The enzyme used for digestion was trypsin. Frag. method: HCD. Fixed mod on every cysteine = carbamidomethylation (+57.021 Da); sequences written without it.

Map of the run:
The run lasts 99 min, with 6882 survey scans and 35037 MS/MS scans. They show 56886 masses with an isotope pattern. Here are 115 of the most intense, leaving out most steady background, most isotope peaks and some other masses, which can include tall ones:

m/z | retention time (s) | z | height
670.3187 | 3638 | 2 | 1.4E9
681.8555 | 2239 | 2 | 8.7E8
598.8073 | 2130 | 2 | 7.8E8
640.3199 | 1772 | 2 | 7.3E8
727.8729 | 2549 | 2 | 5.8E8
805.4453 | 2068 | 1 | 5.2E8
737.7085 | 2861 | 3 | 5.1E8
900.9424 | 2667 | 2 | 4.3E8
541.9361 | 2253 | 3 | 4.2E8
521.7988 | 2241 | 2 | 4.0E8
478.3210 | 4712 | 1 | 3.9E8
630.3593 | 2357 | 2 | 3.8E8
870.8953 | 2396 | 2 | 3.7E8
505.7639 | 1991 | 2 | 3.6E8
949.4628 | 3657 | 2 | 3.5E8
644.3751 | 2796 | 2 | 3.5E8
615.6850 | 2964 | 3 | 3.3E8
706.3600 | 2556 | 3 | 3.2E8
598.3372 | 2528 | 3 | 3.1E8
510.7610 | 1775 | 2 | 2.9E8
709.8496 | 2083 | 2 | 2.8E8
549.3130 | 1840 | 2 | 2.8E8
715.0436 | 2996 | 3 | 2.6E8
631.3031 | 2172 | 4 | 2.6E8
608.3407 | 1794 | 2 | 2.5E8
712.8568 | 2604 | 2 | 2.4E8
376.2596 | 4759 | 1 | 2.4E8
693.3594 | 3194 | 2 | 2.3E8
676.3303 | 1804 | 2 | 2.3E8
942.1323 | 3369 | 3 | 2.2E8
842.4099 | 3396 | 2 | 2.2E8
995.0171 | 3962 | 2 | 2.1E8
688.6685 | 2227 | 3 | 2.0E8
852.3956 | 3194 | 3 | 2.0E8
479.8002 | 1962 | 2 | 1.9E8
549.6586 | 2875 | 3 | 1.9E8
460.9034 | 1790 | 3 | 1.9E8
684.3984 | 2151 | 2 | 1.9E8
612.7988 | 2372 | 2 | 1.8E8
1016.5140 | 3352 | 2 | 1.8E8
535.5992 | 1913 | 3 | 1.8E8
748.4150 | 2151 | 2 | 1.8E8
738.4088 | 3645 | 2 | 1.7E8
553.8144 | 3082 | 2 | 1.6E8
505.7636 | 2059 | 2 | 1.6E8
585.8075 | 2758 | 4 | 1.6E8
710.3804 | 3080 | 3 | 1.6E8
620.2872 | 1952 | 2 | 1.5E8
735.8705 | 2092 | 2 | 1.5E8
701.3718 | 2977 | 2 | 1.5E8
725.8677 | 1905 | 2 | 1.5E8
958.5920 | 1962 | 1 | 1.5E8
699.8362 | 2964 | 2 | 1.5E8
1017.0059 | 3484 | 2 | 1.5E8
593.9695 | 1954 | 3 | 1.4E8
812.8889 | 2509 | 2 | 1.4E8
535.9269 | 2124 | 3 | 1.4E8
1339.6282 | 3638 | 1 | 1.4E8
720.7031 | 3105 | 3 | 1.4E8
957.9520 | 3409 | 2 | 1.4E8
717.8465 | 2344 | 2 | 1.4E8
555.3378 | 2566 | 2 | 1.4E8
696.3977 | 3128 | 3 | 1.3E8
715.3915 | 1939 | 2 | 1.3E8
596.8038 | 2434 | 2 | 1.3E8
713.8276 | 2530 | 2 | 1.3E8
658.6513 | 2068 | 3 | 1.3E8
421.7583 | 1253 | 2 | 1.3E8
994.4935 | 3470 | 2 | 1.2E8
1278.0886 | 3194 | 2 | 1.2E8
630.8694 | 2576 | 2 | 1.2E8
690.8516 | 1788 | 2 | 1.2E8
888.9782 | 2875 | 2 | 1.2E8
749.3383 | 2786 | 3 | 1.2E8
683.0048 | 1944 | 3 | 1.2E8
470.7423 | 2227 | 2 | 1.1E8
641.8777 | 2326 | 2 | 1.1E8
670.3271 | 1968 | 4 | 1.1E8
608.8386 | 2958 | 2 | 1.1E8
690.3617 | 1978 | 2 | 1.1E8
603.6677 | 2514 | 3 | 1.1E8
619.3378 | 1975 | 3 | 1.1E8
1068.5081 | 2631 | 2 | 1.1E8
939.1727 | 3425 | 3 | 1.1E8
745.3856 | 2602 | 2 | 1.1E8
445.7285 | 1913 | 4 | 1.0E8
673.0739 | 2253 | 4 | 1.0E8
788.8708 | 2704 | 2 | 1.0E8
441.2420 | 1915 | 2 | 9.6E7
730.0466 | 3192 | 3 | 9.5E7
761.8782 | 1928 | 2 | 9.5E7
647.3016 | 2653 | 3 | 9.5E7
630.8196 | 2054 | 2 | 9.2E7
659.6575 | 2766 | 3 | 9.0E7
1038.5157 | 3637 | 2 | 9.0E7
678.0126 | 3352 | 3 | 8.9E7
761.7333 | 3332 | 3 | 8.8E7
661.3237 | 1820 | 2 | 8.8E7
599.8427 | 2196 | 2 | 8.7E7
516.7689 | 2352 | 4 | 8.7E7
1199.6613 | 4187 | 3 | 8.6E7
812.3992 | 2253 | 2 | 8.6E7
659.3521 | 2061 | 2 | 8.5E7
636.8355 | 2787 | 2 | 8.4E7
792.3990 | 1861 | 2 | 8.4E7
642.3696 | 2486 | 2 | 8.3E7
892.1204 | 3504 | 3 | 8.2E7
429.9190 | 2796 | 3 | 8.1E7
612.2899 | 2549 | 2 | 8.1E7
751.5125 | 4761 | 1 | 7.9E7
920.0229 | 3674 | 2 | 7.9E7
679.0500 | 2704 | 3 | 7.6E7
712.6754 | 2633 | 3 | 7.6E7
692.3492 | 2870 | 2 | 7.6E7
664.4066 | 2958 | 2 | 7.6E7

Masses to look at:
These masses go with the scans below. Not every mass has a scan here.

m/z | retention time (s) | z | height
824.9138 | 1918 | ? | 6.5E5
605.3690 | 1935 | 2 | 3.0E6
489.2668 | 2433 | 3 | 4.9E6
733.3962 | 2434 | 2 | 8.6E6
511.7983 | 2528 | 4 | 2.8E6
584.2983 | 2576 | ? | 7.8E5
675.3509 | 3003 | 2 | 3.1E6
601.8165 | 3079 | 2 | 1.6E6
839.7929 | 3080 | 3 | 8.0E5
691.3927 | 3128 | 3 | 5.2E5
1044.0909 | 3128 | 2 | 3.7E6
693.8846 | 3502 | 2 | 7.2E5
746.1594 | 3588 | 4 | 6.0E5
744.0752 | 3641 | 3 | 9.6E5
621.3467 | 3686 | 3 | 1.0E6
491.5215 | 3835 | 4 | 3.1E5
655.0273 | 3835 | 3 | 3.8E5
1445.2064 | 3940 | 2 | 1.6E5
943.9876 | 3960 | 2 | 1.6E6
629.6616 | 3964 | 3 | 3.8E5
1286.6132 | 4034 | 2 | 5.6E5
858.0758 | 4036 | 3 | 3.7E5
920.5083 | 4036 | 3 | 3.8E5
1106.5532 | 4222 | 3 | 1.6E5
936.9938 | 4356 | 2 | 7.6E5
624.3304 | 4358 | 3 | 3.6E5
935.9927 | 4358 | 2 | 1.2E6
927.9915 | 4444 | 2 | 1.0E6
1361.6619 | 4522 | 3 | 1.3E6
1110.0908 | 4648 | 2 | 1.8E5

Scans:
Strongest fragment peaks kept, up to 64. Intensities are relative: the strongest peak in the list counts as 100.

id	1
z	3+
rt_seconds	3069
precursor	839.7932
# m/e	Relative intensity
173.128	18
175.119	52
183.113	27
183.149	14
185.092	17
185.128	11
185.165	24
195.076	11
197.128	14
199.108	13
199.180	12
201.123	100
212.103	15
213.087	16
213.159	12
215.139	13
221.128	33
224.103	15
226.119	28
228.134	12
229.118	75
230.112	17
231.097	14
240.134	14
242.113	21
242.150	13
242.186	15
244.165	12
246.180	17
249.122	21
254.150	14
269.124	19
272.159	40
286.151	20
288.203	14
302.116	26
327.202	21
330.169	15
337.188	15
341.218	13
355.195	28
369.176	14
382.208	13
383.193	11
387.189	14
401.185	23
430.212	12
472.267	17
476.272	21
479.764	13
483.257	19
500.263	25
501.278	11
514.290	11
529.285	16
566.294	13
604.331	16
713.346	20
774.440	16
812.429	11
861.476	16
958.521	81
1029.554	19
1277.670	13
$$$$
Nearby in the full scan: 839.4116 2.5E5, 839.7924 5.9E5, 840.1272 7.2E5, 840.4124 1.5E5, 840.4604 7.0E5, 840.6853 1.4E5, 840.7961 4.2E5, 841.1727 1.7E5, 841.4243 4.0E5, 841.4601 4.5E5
Ions assigned:
ion	m/z
y2 +VK	246.180
y4 +TE	476.272
y5 +Q	604.331
y7 +GL	774.440
y8 +S	861.476
y9 +P	958.521
y9²⁺	479.764
y10 +A	1029.554
y12 +TF	1277.670
b2 +VE	229.118
b3 +T	330.169
b4 +G	387.189
b5 +I	500.263
b4-H2O	369.176
a2	201.123
int. PSG-H2O	224.103
int. PSG	242.113
int. TGI-H2O	254.150
int. TGI	272.159
int. PGM(+15.99)	302.116
int. PSGL	355.195
int. PGM(+15.99)V	401.185
int. KPGM(+15.99)	430.212
int. PSGLQ	483.257
ID: VETGIIKPGM(+15.99)VVTFAPSGLQTEVK, firm, 98%

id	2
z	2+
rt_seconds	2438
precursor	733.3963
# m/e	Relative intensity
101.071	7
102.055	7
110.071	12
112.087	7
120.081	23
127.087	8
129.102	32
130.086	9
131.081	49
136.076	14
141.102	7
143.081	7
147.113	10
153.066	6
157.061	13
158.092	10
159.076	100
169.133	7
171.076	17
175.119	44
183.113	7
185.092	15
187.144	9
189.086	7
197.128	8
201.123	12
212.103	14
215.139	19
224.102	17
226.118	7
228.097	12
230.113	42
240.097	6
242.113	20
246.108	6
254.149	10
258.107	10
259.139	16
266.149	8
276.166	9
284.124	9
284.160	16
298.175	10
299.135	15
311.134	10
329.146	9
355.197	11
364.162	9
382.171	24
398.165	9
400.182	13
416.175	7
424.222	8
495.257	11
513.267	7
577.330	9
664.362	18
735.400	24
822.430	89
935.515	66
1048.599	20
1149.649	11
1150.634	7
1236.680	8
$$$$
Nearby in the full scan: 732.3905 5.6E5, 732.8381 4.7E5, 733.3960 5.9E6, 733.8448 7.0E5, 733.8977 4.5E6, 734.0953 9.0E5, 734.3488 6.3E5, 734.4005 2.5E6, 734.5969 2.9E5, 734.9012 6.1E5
Ions assigned:
ion	m/z
y1 +R	175.119
y2 +T	276.166
y5 +STI	577.330
y6 +S	664.362
y7 +A	735.400
y8 +S	822.430
y9 +I	935.515
y10 +L	1048.599
y11 +T	1149.649
y12 +S	1236.680
b2 +SA	159.076
b3 +A	230.113
y1-NH3	158.092
y2-NH3	259.139
b3-H2O	212.103
b4-H2O	299.135
b5-H2O	400.182
b6-H2O	513.267
a2	131.081
int. AA	143.081
int. ST-H2O	171.076
int. IS-H2O	183.113
int. TL-CO	187.144
int. ST	189.086
int. TL-H2O	197.128
int. IS	201.123
int. TL	215.139
int. SAS-H2O	228.097
int. SAS	246.108
Imm-R-NH3	112.087
ID: SAASTLISASSTITR, firm, 99%

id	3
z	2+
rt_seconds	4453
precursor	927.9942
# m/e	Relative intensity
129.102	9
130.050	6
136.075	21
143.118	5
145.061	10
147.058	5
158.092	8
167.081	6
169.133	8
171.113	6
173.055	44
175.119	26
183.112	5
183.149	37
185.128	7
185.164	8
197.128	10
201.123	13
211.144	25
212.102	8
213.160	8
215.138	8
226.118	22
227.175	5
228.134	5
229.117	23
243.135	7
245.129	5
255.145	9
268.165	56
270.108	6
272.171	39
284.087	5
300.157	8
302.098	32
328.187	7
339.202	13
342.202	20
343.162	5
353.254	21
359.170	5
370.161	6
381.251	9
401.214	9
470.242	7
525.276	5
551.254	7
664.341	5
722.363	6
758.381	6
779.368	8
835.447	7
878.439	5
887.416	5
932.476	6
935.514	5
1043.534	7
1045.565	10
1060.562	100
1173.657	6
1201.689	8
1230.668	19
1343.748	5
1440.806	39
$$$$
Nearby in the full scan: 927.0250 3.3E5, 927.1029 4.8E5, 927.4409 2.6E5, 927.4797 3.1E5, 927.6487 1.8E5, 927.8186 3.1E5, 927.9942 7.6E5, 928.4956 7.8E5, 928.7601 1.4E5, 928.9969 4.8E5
Ions assigned:
ion	m/z
y1 +R	175.119
y6	722.363
y7 +L	835.447
y9 +PQ	1060.562
y11 +GI	1230.668
y12 +L	1343.748
y13 +P	1440.806
b2 +GD	173.055
b3 +E	302.098
y1-NH3	158.092
y9-NH3	1043.534
b3-H2O	284.087
a2	145.061
int. PLG	268.165
int. IPQ	339.202
int. LPLG	381.251
int. PQLM	470.242
ID: GDELPLGIPQLMMALTR, firm, 99%

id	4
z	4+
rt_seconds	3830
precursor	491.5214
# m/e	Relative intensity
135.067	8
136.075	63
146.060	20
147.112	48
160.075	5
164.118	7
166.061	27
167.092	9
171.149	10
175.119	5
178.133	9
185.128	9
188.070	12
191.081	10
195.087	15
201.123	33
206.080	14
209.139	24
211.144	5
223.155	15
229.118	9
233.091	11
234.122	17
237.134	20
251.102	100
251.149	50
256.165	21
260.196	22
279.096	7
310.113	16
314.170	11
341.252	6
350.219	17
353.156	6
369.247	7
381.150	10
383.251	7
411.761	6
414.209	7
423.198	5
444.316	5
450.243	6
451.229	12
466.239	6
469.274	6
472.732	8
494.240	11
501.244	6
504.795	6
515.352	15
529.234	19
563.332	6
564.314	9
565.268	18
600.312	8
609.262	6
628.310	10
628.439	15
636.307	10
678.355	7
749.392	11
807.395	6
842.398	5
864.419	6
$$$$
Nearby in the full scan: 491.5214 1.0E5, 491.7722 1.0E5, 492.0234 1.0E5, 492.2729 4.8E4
Ions assigned:
ion	m/z
y1 +K	147.112
y2 +L	260.196
y4 +AL	444.316
y5 +A	515.352
y6 +I	628.439
y7²⁺ +H	383.251
y8²⁺ +G	411.761
y9²⁺ +D	469.274
y10²⁺ +A	504.795
b2 +DY	279.096
b4 +IH	529.234
b5 +V	628.310
b7 +VD	842.398
a2	251.102
a4	501.244
a5	600.312
int. IAA	256.165
int. DGH	310.113
int. VVD	314.170
int. IHV	350.219
int. IAAL	369.247
int. ADGH	381.150
int. YIH	414.209
int. DGHI	423.198
int. HVVD	451.229
Imm-Y	136.075
ID: DYIHVVDLADGHIAALLK, firm, 99%

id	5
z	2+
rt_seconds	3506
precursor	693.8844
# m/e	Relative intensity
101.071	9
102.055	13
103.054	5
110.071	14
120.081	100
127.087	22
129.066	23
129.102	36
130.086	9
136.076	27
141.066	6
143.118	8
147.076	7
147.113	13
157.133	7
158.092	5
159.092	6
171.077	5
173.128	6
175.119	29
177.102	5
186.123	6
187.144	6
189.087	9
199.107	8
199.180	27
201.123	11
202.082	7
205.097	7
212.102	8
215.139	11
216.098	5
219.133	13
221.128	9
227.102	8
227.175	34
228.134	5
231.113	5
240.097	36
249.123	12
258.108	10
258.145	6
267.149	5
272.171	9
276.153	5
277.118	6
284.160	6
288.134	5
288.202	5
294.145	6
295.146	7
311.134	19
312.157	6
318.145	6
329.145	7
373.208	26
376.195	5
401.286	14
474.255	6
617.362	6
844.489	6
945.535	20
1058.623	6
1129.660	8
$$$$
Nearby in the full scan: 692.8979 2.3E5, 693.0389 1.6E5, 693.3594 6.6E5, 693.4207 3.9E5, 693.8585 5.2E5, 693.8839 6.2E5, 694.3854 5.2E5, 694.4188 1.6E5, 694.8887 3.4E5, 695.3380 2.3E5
Ions assigned:
ion	m/z
y1 +R	175.119
y2 +L	288.202
y3 +L	401.286
y5 +TD	617.362
y7 +NL	844.489
y8 +T	945.535
y9 +I	1058.623
y10 +A	1129.660
b2 +EQ	258.108
b3 +A	329.145
y1-NH3	158.092
b2-H2O	240.097
b3-H2O	311.134
a1	102.055
Imm-Q	101.071
ID: EQAITNLTDLLR, firm, 99%

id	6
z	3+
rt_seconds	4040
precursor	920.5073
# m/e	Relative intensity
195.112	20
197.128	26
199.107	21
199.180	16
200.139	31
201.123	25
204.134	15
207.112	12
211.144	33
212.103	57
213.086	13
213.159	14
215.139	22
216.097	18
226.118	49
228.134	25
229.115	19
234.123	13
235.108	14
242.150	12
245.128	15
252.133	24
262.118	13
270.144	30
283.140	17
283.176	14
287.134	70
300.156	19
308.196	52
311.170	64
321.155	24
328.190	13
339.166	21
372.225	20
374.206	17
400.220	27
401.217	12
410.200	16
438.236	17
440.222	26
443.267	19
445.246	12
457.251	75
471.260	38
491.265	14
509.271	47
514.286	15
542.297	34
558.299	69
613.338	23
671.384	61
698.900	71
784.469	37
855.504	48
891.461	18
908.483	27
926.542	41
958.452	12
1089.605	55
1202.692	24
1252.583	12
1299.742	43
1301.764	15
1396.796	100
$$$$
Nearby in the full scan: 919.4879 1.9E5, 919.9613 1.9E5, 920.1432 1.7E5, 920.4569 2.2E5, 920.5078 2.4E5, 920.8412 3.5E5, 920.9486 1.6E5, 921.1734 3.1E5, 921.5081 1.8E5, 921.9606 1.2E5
Ions assigned:
ion	m/z
y4	457.251
y5 +T	558.299
y6 +L	671.384
y7 +L	784.469
y8 +A	855.504
y9 +A	926.542
y10 +Y	1089.605
y11 +I	1202.692
y12 +P	1299.742
y13 +P	1396.796
y13²⁺	698.900
b3 +TAN	287.134
b4 +L	400.220
b9	908.483
y4-NH3	440.222
b9-NH3	891.461
a4	372.225
int. PP	195.112
int. VP	197.128
int. PT	199.107
int. NL-CO	200.139
int. YA-CO	207.112
int. LP	211.144
int. PN	212.103
int. LT	215.139
int. PQ	226.118
int. NL	228.134
int. YA	235.108
int. PAT-H2O	252.133
int. PAT	270.144
int. PQG	283.140
int. PPI	308.196
int. PNV	311.170
int. PIY	374.206
int. PIYA	445.246
int. PPIY	471.260
int. PTPNV	509.271
int. PPIYA	542.297
int. PPIYAA	613.338
ID: TANLPTPNVPATSVPPIYAALLTPQGR, firm, 99%

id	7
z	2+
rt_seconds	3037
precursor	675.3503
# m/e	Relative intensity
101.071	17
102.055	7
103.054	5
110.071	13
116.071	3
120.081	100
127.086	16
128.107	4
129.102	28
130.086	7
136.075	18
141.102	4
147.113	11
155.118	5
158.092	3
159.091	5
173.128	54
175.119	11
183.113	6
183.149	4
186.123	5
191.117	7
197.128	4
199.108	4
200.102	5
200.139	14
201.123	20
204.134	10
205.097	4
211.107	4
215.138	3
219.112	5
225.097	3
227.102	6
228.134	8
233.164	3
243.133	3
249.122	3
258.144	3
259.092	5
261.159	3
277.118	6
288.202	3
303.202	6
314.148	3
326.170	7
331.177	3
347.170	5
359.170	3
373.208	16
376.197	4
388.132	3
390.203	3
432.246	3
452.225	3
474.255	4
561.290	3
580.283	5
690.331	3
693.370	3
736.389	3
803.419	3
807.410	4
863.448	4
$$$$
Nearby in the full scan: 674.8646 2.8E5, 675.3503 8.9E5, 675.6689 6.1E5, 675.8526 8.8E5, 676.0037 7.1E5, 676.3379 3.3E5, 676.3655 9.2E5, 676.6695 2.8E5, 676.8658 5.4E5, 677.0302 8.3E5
Ions assigned:
ion	m/z
y1 +K	147.113
y2 +G	204.134
y3 +V	303.202
y4 +E	432.246
y5 +E	561.290
y6 +E	690.331
y7 +I	803.419
b2 +TV	201.123
y1-H2O	129.102
y1-NH3	130.086
y2-H2O	186.123
b2-H2O	183.113
a2	173.128
int. FA-CO	191.117
int. AQ	200.102
int. IE-CO	215.138
int. FA	219.112
int. IE	243.133
int. EE	259.092
int. FAQ	347.170
int. EEE	388.132
Imm-Q	101.071
Imm-E	102.055
Imm-F	120.081
ID: TVFAQIEEEVGK, firm, 99%

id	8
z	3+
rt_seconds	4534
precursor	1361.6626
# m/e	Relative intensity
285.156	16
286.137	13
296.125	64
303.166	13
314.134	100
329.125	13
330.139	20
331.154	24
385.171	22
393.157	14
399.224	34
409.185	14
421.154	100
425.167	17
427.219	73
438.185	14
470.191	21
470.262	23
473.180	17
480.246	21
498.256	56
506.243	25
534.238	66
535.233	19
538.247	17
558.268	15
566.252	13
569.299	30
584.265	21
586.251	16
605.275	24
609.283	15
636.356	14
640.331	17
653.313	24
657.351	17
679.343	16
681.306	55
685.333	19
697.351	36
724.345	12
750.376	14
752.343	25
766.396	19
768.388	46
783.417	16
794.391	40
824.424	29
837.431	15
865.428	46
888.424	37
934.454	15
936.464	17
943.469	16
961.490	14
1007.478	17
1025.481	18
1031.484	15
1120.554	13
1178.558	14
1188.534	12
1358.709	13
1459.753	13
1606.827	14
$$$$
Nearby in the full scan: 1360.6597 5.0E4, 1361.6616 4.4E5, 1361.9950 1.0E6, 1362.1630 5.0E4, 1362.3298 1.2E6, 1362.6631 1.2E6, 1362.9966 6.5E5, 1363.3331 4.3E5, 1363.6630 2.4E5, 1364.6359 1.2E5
Ions assigned:
ion	m/z
y3 +VNA	303.166
y9	888.424
b6	584.265
b7 +I	697.351
b8 +A	768.388
b10 +PC	1025.481
b11 +Y	1188.534
y3-H2O	285.156
y3-NH3	286.137
y4-NH3	399.224
y9-CH4SO	824.424
y10-CH4SO	961.490
y14-CH4SO	1358.709
y16-CH4SO	1606.827
b6-H2O	566.252
b7-H2O	679.343
b8-H2O	750.376
int. PSE-H2O	296.125
int. PSE	314.134
int. APC	329.125
int. PCY	421.154
int. PSEI	427.219
int. PNGGM(+15.99)	473.180
int. PSEIA	498.256
int. PCYL	534.238
int. PCYLF	681.306
int. PCYLFL	794.391
ID: AAQPSEIAPCYLFLASLQDSSYFTGQVLHPNGGM(+15.99)IVNA, tentative, 60%; alternatively other, tentative, 40%

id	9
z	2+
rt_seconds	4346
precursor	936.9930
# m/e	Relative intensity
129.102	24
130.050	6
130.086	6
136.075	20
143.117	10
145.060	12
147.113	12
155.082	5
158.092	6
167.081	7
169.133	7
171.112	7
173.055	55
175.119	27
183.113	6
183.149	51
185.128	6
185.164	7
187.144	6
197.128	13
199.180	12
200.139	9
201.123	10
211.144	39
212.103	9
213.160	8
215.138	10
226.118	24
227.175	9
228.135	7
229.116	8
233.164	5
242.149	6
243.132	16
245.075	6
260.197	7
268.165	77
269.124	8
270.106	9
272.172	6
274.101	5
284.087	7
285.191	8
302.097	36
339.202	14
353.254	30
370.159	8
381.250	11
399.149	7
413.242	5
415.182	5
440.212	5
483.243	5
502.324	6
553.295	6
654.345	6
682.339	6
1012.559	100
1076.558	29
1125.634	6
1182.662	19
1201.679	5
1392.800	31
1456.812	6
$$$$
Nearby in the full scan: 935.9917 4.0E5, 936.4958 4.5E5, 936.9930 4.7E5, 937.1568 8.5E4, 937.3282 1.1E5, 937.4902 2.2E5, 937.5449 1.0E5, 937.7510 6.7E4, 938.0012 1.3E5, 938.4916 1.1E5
Ions assigned:
ion	m/z
y1 +R	175.119
y9	1076.558
b2 +GD	173.055
b3 +E	302.097
b4 +L	415.182
b7 +PLG	682.339
y1-NH3	158.092
y9-CH4SO	1012.559
y11-CH4SO	1182.662
y13-CH4SO	1392.800
b3-H2O	284.087
a2	145.060
a3	274.101
a7	654.345
int. PLG	268.165
int. IPQ	339.202
int. LPLG	381.250
ID: GDELPLGIPQLM(+15.99)MALTR selected as M+2, tentative, 40%; alternatively GDELPLGIPQLMM(+15.99)ALTR selected as M+2, speculative, 30%; alternatively other, speculative, 30%

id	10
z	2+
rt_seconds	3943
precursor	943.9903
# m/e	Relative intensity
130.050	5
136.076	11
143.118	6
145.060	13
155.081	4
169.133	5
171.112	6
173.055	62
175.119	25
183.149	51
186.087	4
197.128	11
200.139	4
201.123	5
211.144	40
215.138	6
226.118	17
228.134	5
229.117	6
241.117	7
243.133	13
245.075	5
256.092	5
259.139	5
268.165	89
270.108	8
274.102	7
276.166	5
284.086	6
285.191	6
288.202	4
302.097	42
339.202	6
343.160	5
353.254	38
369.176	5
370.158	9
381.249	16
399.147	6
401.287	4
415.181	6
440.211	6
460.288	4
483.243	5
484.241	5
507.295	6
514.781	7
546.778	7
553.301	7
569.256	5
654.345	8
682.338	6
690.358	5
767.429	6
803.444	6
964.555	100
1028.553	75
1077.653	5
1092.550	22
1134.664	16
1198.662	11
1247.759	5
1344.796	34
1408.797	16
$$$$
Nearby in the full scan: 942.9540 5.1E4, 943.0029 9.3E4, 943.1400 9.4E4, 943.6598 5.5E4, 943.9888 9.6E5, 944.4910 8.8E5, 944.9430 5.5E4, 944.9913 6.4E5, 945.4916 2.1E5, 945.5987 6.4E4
Compared with scan 3, the neutral mass is about 31.99 Da heavier. Shared peaks include that scan's b2, b3 and y1. Shifted by that mass: that scan's y9 to 1092.550.
Ions assigned:
ion	m/z
y1 +R	175.119
y2 +T	276.166
y4 +AL	460.288
y9	1092.550
y9²⁺	546.778
b2 +GD	173.055
b3 +E	302.097
b4 +L	415.181
b7 +PLG	682.338
y2-NH3	259.139
y6-CH4SO	690.358
y7-CH4SO	803.444
y9-CH4SO	1028.553
y9-CH4SO²⁺	514.781
y11-CH4SO	1198.662
y13-CH4SO	1408.797
b3-H2O	284.086
a2	145.060
a3	274.102
a7	654.345
int. PLG	268.165
int. IPQ	339.202
int. LPLG	381.249
ID: GDELPLGIPQLM(+15.99)M(+15.99)ALTR, firm, 99%

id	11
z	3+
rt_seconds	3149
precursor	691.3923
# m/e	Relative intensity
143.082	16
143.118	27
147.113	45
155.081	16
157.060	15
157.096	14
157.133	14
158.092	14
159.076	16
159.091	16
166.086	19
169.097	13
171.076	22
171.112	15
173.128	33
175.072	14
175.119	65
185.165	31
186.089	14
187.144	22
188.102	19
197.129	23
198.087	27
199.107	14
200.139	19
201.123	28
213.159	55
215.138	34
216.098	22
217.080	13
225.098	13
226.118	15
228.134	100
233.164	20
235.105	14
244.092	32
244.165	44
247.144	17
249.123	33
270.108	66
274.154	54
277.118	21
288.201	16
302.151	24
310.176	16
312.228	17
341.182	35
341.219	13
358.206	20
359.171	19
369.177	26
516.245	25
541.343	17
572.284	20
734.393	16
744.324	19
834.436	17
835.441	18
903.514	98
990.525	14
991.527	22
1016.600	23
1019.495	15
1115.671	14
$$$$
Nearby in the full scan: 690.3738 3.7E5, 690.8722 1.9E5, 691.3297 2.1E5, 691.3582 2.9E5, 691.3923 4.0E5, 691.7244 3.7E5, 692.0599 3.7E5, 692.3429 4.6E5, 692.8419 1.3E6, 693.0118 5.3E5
Ions assigned:
ion	m/z
y1 +R	175.119
y5	541.343
y9	903.514
y10 +I	1016.600
y11 +V	1115.671
b2 +AK(+27.99)	228.134
b3 +L	341.219
b3²⁺	171.112
y1-NH3	158.092
a2	200.139
int. PAG	226.118
int. PGD	270.108
int. PGDV	369.177
int. PGDVF	516.245
ID: AK(+27.99)LTPGDVFVIPAGHPVAVR, speculative, 35%; alternatively other, fair, 65%

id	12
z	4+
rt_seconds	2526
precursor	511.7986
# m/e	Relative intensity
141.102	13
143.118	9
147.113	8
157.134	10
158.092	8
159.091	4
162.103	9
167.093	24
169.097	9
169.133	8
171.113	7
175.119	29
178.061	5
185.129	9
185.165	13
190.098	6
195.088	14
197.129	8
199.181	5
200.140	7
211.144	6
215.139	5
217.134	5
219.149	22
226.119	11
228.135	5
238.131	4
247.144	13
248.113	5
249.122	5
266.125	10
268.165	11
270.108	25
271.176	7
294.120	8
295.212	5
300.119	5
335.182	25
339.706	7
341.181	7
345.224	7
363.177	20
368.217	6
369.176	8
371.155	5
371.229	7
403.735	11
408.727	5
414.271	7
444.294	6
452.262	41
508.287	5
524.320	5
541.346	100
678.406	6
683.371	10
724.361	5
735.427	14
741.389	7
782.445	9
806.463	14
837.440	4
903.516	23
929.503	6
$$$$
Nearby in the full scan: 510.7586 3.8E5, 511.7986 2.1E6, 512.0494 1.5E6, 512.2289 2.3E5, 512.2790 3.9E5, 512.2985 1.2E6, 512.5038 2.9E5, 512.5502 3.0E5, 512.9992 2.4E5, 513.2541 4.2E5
Ions assigned:
ion	m/z
y1 +R	175.119
y3 +AV	345.224
y4 +V	444.294
y5 +P	541.346
y5²⁺	271.176
y6 +H	678.406
y6²⁺	339.706
y7 +G	735.427
y7²⁺	368.217
y8 +A	806.463
y8²⁺	403.735
y9 +P	903.516
y9²⁺	452.262
b2 +AK	200.140
b4 +LT	414.271
b7 +PGD	683.371
b8 +V	782.445
b9 +F	929.503
y1-NH3	158.092
y5-NH3	524.320
b3-H2O	295.212
int. PA-CO	141.102
int. VA-CO	143.118
int. GH-CO	167.093
int. PA	169.097
int. PV-CO	169.133
int. VA	171.113
int. GH	195.088
int. PV	197.129
int. IP	211.144
int. LT	215.139
int. VF-CO	219.149
int. PAG	226.119
int. VF	247.144
int. AGH	266.125
int. PVA	268.165
int. PGD	270.108
int. PAGH	363.177
int. PGDV	369.176
int. TPGD	371.155
ID: AKLTPGDVFVIPAGHPVAVR, firm, 99%

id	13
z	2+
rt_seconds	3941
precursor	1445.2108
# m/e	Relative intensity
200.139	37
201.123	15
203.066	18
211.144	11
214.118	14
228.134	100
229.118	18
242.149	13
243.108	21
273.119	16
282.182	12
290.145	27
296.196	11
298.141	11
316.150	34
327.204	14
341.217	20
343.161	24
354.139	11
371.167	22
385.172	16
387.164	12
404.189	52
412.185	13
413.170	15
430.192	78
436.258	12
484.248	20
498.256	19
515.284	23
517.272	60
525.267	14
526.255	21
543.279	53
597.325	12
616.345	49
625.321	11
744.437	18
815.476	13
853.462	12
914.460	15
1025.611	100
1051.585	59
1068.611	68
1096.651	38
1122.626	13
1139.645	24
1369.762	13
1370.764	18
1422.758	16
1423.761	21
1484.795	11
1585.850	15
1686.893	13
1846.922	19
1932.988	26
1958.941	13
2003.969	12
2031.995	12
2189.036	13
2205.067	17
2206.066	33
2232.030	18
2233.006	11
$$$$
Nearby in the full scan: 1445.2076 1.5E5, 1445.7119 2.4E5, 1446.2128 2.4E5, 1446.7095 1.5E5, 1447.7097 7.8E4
Ions assigned: no assignments
ID: no reliable match

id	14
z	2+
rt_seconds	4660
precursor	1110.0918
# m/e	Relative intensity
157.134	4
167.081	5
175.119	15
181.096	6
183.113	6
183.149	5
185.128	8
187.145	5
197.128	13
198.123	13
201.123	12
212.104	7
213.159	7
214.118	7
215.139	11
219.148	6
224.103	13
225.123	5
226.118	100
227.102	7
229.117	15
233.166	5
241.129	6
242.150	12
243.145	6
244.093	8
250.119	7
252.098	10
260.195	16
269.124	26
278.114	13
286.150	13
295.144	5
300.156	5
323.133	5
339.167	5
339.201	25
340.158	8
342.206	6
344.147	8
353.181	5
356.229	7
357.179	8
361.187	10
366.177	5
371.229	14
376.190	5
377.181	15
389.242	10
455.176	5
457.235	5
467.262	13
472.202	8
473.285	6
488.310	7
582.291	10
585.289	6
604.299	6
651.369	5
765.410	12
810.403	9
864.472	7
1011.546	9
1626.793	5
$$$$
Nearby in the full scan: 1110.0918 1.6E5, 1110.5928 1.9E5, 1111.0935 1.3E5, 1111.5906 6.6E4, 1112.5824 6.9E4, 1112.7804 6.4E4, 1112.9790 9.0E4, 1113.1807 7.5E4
Ions assigned:
ion	m/z
y2 +IK	260.195
y3 +E	389.242
y4 +V	488.310
y5 +Y	651.369
y6 +N	765.410
y7 +V	864.472
y8 +F	1011.546
b2 +K(+43.01)N	286.150
y3-H2O	371.229
b2-NH3	269.124
b3-NH3	366.177
ID: K(+43.01)NPQLQDLDIFVNYVEIK, tentative, 40%; alternatively other, tentative, 60%

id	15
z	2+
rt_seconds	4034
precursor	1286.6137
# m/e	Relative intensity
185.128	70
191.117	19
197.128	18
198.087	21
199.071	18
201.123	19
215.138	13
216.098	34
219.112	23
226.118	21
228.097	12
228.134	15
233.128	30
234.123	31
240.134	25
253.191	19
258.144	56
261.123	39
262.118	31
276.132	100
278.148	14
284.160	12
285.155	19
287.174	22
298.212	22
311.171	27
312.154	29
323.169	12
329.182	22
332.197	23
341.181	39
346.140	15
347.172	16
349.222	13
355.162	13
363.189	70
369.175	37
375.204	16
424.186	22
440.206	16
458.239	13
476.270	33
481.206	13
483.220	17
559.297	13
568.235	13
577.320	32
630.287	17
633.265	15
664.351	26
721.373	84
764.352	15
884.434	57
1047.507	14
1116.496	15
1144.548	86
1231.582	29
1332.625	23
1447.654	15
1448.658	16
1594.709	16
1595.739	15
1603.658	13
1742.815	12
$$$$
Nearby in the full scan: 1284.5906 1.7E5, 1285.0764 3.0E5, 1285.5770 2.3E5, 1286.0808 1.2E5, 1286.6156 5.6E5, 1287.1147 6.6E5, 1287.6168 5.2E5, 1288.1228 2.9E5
Ions assigned:
ion	m/z
y3 +SEK	363.189
y4 +L	476.270
y5 +T	577.320
y6 +S	664.351
y7 +G	721.373
y8 +Y	884.434
y9 +Y	1047.507
y10 +P	1144.548
y11 +S	1231.582
y12 +T	1332.625
y13 +D	1447.654
y14 +F	1594.709
b2 +LA	185.128
b3 +F	332.197
y2-H2O	258.144
int. GIN	285.155
int. AFQ	347.172
int. INF	375.204
int. PYY	424.186
int. PYYG	481.206
int. PYYGS	568.235
y13 isotope	1448.658
ID: LAFQSGINFFDTSPYYGSTLSEK, firm, 99%

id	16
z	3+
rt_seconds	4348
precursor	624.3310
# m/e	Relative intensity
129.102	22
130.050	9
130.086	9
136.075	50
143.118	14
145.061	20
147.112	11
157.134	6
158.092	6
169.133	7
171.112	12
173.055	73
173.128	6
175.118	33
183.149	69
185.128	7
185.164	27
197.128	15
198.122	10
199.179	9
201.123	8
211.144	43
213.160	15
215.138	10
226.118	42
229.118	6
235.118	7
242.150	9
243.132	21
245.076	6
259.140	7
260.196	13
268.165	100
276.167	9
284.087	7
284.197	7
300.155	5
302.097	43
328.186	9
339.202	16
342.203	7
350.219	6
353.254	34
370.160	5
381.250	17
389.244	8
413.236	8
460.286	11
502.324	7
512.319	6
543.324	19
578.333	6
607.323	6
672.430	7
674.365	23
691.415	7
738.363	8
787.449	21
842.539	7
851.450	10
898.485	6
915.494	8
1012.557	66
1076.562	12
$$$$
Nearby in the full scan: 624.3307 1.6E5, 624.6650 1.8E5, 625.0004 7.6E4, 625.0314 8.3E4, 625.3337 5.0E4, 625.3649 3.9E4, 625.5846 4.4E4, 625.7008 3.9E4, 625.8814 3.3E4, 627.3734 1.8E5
Relative to scan 10, the neutral mass is about 15.99 Da lighter. Shared peaks include that scan's b2, b3, y1, y2 and y4. Shifted by that mass: scan 10's y9 to 1076.562.
Ions assigned:
ion	m/z
y1 +R	175.118
y2 +T	276.167
y4 +AL	460.286
y5 +M(+15.99)	607.323
y6 +M	738.363
y7 +L	851.450
y9 +PQ	1076.562
b2 +GD	173.055
b3 +E	302.097
y1-NH3	158.092
y2-NH3	259.140
y5-CH4SO	543.324
y6-CH4SO	674.365
y7-CH4SO	787.449
y9-CH4SO	1012.557
b3-H2O	284.087
a2	145.061
int. PLG	268.165
int. LGI	284.197
int. IPQ	339.202
int. LPLG	381.250
ID: GDELPLGIPQLMM(+15.99)ALTR, good, 95%

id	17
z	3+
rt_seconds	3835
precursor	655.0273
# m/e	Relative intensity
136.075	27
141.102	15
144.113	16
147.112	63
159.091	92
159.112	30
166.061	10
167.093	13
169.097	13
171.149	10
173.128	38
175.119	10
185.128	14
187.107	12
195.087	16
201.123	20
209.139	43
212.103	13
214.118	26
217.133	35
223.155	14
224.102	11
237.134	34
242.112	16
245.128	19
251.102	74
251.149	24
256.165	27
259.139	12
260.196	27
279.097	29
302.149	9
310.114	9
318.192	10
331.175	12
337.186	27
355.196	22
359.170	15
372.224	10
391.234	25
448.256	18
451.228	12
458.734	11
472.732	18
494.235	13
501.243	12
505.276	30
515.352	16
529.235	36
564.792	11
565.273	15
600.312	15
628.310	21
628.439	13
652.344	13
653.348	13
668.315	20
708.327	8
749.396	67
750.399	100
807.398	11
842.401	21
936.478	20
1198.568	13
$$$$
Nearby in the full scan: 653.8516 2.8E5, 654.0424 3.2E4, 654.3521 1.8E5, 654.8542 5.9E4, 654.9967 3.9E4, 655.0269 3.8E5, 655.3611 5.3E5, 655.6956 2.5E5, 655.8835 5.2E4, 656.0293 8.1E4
The same neutral mass as scan 4, at another charge and at about the same time. Shared peaks include that scan's b2, b4, b5, b7, y1, y2, y5 and y6.
Ions assigned:
ion	m/z
y1 +K	147.112
y2 +L	260.196
y5 +AAL	515.352
y6 +I	628.439
b2 +DY	279.097
b4 +IH	529.235
b5 +V	628.310
b7 +VD	842.401
b11	1198.568
b12²⁺ +H	668.315
a2	251.102
a4	501.243
a5	600.312
int. IAA	256.165
int. DGH	310.114
int. HVVD	451.228
Imm-Y	136.075
ID: DYIHVVDLADGHIAALLK, firm, 99%

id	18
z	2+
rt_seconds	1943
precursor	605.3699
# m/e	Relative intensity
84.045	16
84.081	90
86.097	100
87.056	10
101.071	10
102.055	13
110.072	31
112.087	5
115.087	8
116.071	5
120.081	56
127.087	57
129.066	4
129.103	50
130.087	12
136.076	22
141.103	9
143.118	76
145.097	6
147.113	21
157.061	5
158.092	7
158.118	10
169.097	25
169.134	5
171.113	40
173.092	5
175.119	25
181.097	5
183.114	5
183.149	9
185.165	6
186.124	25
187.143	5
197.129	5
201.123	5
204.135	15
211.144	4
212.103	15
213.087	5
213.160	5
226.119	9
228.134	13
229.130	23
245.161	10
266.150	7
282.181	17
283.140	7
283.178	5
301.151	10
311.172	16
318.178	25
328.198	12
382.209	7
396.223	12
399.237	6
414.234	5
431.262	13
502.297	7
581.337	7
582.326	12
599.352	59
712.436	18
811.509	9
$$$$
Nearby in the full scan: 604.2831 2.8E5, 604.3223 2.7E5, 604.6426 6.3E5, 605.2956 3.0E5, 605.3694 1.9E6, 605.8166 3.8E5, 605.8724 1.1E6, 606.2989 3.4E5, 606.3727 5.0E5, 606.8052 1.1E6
Ions assigned: no assignments
ID: unknown

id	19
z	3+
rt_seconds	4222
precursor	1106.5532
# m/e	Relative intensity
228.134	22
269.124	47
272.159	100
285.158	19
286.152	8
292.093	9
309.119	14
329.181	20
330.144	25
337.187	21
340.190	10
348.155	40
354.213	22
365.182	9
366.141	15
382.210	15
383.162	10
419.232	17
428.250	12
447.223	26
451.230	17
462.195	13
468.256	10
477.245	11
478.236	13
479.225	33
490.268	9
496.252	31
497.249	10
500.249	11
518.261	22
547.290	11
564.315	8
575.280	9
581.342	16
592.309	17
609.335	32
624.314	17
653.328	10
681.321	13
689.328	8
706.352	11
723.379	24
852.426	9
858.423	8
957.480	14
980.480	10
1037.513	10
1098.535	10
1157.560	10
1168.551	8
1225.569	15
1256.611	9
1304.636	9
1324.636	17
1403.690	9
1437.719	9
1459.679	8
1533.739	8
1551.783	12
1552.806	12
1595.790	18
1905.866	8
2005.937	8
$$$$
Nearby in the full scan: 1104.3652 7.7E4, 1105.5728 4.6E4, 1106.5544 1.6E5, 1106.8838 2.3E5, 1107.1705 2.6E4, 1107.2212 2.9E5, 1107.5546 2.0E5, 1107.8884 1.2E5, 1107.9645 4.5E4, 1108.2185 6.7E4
Ions assigned: no assignments
ID: unassigned

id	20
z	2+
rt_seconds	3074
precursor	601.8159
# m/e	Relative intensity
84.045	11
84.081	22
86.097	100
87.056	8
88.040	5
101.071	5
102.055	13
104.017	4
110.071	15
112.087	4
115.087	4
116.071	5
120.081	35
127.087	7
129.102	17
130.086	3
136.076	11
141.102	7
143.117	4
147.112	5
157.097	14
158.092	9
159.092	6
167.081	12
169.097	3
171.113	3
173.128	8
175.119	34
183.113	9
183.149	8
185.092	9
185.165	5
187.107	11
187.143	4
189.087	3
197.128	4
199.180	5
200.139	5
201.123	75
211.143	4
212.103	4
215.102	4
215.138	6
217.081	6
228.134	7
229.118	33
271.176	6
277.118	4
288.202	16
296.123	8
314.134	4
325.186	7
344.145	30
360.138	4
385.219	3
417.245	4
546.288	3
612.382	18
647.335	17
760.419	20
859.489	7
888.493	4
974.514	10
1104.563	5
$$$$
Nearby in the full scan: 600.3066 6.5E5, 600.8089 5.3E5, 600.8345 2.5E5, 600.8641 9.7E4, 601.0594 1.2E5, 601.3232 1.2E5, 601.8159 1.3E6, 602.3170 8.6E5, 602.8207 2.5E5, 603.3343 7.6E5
Ions assigned:
ion	m/z
y1 +R	175.119
y2 +L	288.202
y3 +E	417.245
y4 +E	546.288
y5 +T	647.335
y6 +I	760.419
y7 +V	859.489
y8 +D	974.514
b2 +DL	229.118
b3 +D	344.145
y1-NH3	158.092
y2-NH3	271.176
a1	88.040
a2	201.123
int. DV-CO	187.107
int. IT-CO	187.143
int. IT-H2O	197.128
int. DV	215.102
int. IT	215.138
int. TEE	360.138
Imm-E-H2O	84.045
Imm-L/I	86.097
Imm-E	102.055
Imm-R-NH3	112.087
ID: DLDVITEELR, firm, 99%

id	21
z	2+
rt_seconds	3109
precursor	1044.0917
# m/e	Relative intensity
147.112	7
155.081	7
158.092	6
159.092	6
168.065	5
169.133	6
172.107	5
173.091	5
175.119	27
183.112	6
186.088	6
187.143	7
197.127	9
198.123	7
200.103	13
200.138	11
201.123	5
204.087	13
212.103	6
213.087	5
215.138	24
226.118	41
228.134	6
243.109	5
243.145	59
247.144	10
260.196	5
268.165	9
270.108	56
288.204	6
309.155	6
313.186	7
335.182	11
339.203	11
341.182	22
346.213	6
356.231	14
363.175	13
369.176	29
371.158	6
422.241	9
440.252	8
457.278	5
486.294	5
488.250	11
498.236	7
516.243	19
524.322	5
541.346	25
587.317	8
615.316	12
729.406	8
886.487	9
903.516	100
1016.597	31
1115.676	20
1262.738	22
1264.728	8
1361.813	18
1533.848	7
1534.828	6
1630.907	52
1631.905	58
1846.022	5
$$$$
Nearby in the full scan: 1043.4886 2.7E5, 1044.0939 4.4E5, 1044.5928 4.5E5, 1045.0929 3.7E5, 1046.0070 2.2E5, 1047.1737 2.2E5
Relative to scan 12, this peptide measures about 43.00 Da heavier. Shared peaks include scan 12's y1, y5 and y9. Shifted by that mass: scan 12's b2 to 243.145, b4 to 457.278.
Ions assigned:
ion	m/z
y1 +R	175.119
y5	541.346
y9	903.516
y10 +I	1016.597
y11 +V	1115.676
y12 +F	1262.738
y13 +V	1361.813
y15 +GD	1533.848
y16 +P	1630.907
b2 +AK(+43.01)	243.145
b3 +L	356.231
b4 +T	457.278
y1-NH3	158.092
y5-NH3	524.322
y9-NH3	886.487
b2-NH3	226.118
b3-NH3	339.203
b4-NH3	440.252
int. PG	155.081
int. PV-CO	169.133
int. LT-CO	187.143
int. PV	197.127
int. LT	215.138
int. VF	247.144
int. PVA	268.165
int. PGD	270.108
int. VFV	346.213
int. PAGH	363.175
int. PGDV	369.176
int. TPGD	371.158
int. PGDVF	516.243
int. PGDVFV	615.316
y16 isotope	1631.905
ID: AK(+43.01)LTPGDVFVIPAGHPVAVR, fair, 75%; alternatively (+43.01)-AKLTPGDVFVIPAGHPVAVR, speculative, 15%

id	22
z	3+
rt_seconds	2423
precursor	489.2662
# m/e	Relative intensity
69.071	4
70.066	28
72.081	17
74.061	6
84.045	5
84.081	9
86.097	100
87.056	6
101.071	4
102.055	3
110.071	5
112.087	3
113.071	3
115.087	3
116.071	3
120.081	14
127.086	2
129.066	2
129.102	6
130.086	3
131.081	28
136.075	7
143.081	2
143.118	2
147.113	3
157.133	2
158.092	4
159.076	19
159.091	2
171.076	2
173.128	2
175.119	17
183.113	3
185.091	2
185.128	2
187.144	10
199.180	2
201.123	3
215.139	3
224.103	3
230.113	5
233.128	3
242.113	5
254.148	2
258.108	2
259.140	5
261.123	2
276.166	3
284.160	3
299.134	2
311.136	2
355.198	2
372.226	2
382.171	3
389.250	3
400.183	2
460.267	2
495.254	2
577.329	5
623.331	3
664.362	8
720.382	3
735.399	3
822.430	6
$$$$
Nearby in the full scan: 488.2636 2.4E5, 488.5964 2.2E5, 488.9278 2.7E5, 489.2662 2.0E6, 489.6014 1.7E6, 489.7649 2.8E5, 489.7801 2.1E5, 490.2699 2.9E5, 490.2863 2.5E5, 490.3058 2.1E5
The same neutral mass as scan 2, in a different charge state and at about the same time. Recurring here: scan 2's b2, b3, y1, y2, y5, y6, y7 and y8.
Ions assigned:
ion	m/z
y1 +R	175.119
y2 +T	276.166
y3 +I	389.250
y5 +ST	577.329
y6 +S	664.362
y7 +A	735.399
y8 +S	822.430
b2 +SA	159.076
b3 +A	230.113
y1-NH3	158.092
y2-NH3	259.140
y3-NH3	372.226
b4-H2O	299.134
b5-H2O	400.183
a2	131.081
int. AA-CO	115.087
int. AA	143.081
int. IS-CO	173.128
int. IS-H2O	183.113
int. TL-CO	187.144
int. IS	201.123
int. TL	215.139
Imm-T	74.061
Imm-L/I	86.097
Imm-R-NH3	112.087
ID: SAASTLISASSTITR, firm, 99%

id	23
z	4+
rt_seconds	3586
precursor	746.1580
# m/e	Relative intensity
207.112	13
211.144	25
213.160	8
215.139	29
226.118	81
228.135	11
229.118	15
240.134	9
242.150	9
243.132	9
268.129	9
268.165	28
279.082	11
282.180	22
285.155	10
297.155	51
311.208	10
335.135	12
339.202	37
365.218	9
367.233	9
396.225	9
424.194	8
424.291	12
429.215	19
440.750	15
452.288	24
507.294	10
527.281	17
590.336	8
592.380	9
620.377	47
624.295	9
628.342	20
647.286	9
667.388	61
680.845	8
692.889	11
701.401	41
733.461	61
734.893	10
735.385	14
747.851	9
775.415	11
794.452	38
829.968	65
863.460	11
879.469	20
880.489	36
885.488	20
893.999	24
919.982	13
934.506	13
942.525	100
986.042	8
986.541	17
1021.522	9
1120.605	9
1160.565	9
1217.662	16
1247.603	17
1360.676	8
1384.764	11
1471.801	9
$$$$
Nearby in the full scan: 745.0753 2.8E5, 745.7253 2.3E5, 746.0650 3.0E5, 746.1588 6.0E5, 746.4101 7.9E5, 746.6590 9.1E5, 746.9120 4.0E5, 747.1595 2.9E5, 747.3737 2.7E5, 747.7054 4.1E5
Ions assigned:
ion	m/z
y5	667.388
y7 +PD	879.469
y12²⁺	701.401
y14²⁺ +VS	794.452
y15²⁺ +A	829.968
y16²⁺ +Q	893.999
y17²⁺ +P	942.525
y18²⁺ +S	986.042
b2 +LP	211.144
b5 +LGA	452.288
b7 +PA	620.377
b8 +L	733.461
b9 +M(+15.99)	880.489
y3-NH3	424.194
y12-NH3	1384.764
y12-NH3²⁺	692.889
y13-NH3	1471.801
y16-NH3²⁺	885.488
a5	424.291
a7	592.380
int. LV	213.160
int. PQ	226.118
int. DL	229.118
int. APA	240.134
int. LGA	242.150
int. PLG	268.165
int. M(+15.99)M	279.082
int. PAL	282.180
int. PQA	297.155
int. PLGA	339.202
int. PGLV	367.233
int. PQAV	396.225
int. PALM(+15.99)	429.215
int. PLGAPA	507.294
int. PALM(+15.99)MS	647.286
y18²⁺ isotope	986.541
ID: LPLGAPALM(+15.99)MSPQAVSPGLVRPDLLHER, fair, 75%; alternatively LPLGAPALMM(+15.99)SPQAVSPGLVRPDLLHER, speculative, 15%

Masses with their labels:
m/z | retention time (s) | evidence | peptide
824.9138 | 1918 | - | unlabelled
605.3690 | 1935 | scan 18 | unlabelled
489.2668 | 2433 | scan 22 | SAASTLISASSTITR
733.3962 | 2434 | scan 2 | SAASTLISASSTITR
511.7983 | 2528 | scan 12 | AKLTPGDVFVIPAGHPVAVR
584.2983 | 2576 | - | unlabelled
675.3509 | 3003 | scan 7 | TVFAQIEEEVGK
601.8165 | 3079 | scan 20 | DLDVITEELR
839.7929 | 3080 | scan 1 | VETGIIKPGM(+15.99)VVTFAPSGLQTEVK
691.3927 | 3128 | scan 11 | AK(+27.99)LTPGDVFVIPAGHPVAVR (only a guess)
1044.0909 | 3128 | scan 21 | AK(+43.01)LTPGDVFVIPAGHPVAVR (site uncertain)
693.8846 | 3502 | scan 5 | EQAITNLTDLLR
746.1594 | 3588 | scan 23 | LPLGAPALM(+15.99)MSPQAVSPGLVRPDLLHER (site uncertain)
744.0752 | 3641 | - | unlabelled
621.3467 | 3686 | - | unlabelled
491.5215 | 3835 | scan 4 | DYIHVVDLADGHIAALLK
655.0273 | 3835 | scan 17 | DYIHVVDLADGHIAALLK
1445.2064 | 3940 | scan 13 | unlabelled
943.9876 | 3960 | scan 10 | GDELPLGIPQLM(+15.99)M(+15.99)ALTR
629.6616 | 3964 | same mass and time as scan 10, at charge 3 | GDELPLGIPQLM(+15.99)M(+15.99)ALTR
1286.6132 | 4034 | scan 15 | LAFQSGINFFDTSPYYGSTLSEK
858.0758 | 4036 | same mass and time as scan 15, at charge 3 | LAFQSGINFFDTSPYYGSTLSEK
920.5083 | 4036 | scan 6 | TANLPTPNVPATSVPPIYAALLTPQGR
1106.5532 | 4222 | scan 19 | unlabelled
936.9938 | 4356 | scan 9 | GDELPLGIPQLM(+15.99)MALTR selected as M+2 (only a guess)
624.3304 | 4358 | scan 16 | GDELPLGIPQLMM(+15.99)ALTR
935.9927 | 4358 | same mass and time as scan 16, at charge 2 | GDELPLGIPQLMM(+15.99)ALTR
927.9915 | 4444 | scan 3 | GDELPLGIPQLMMALTR
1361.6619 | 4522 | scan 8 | AAQPSEIAPCYLFLASLQDSSYFTGQVLHPNGGM(+15.99)IVNA (uncertain)
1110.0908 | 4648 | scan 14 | K(+43.01)NPQLQDLDIFVNYVEIK (only a guess)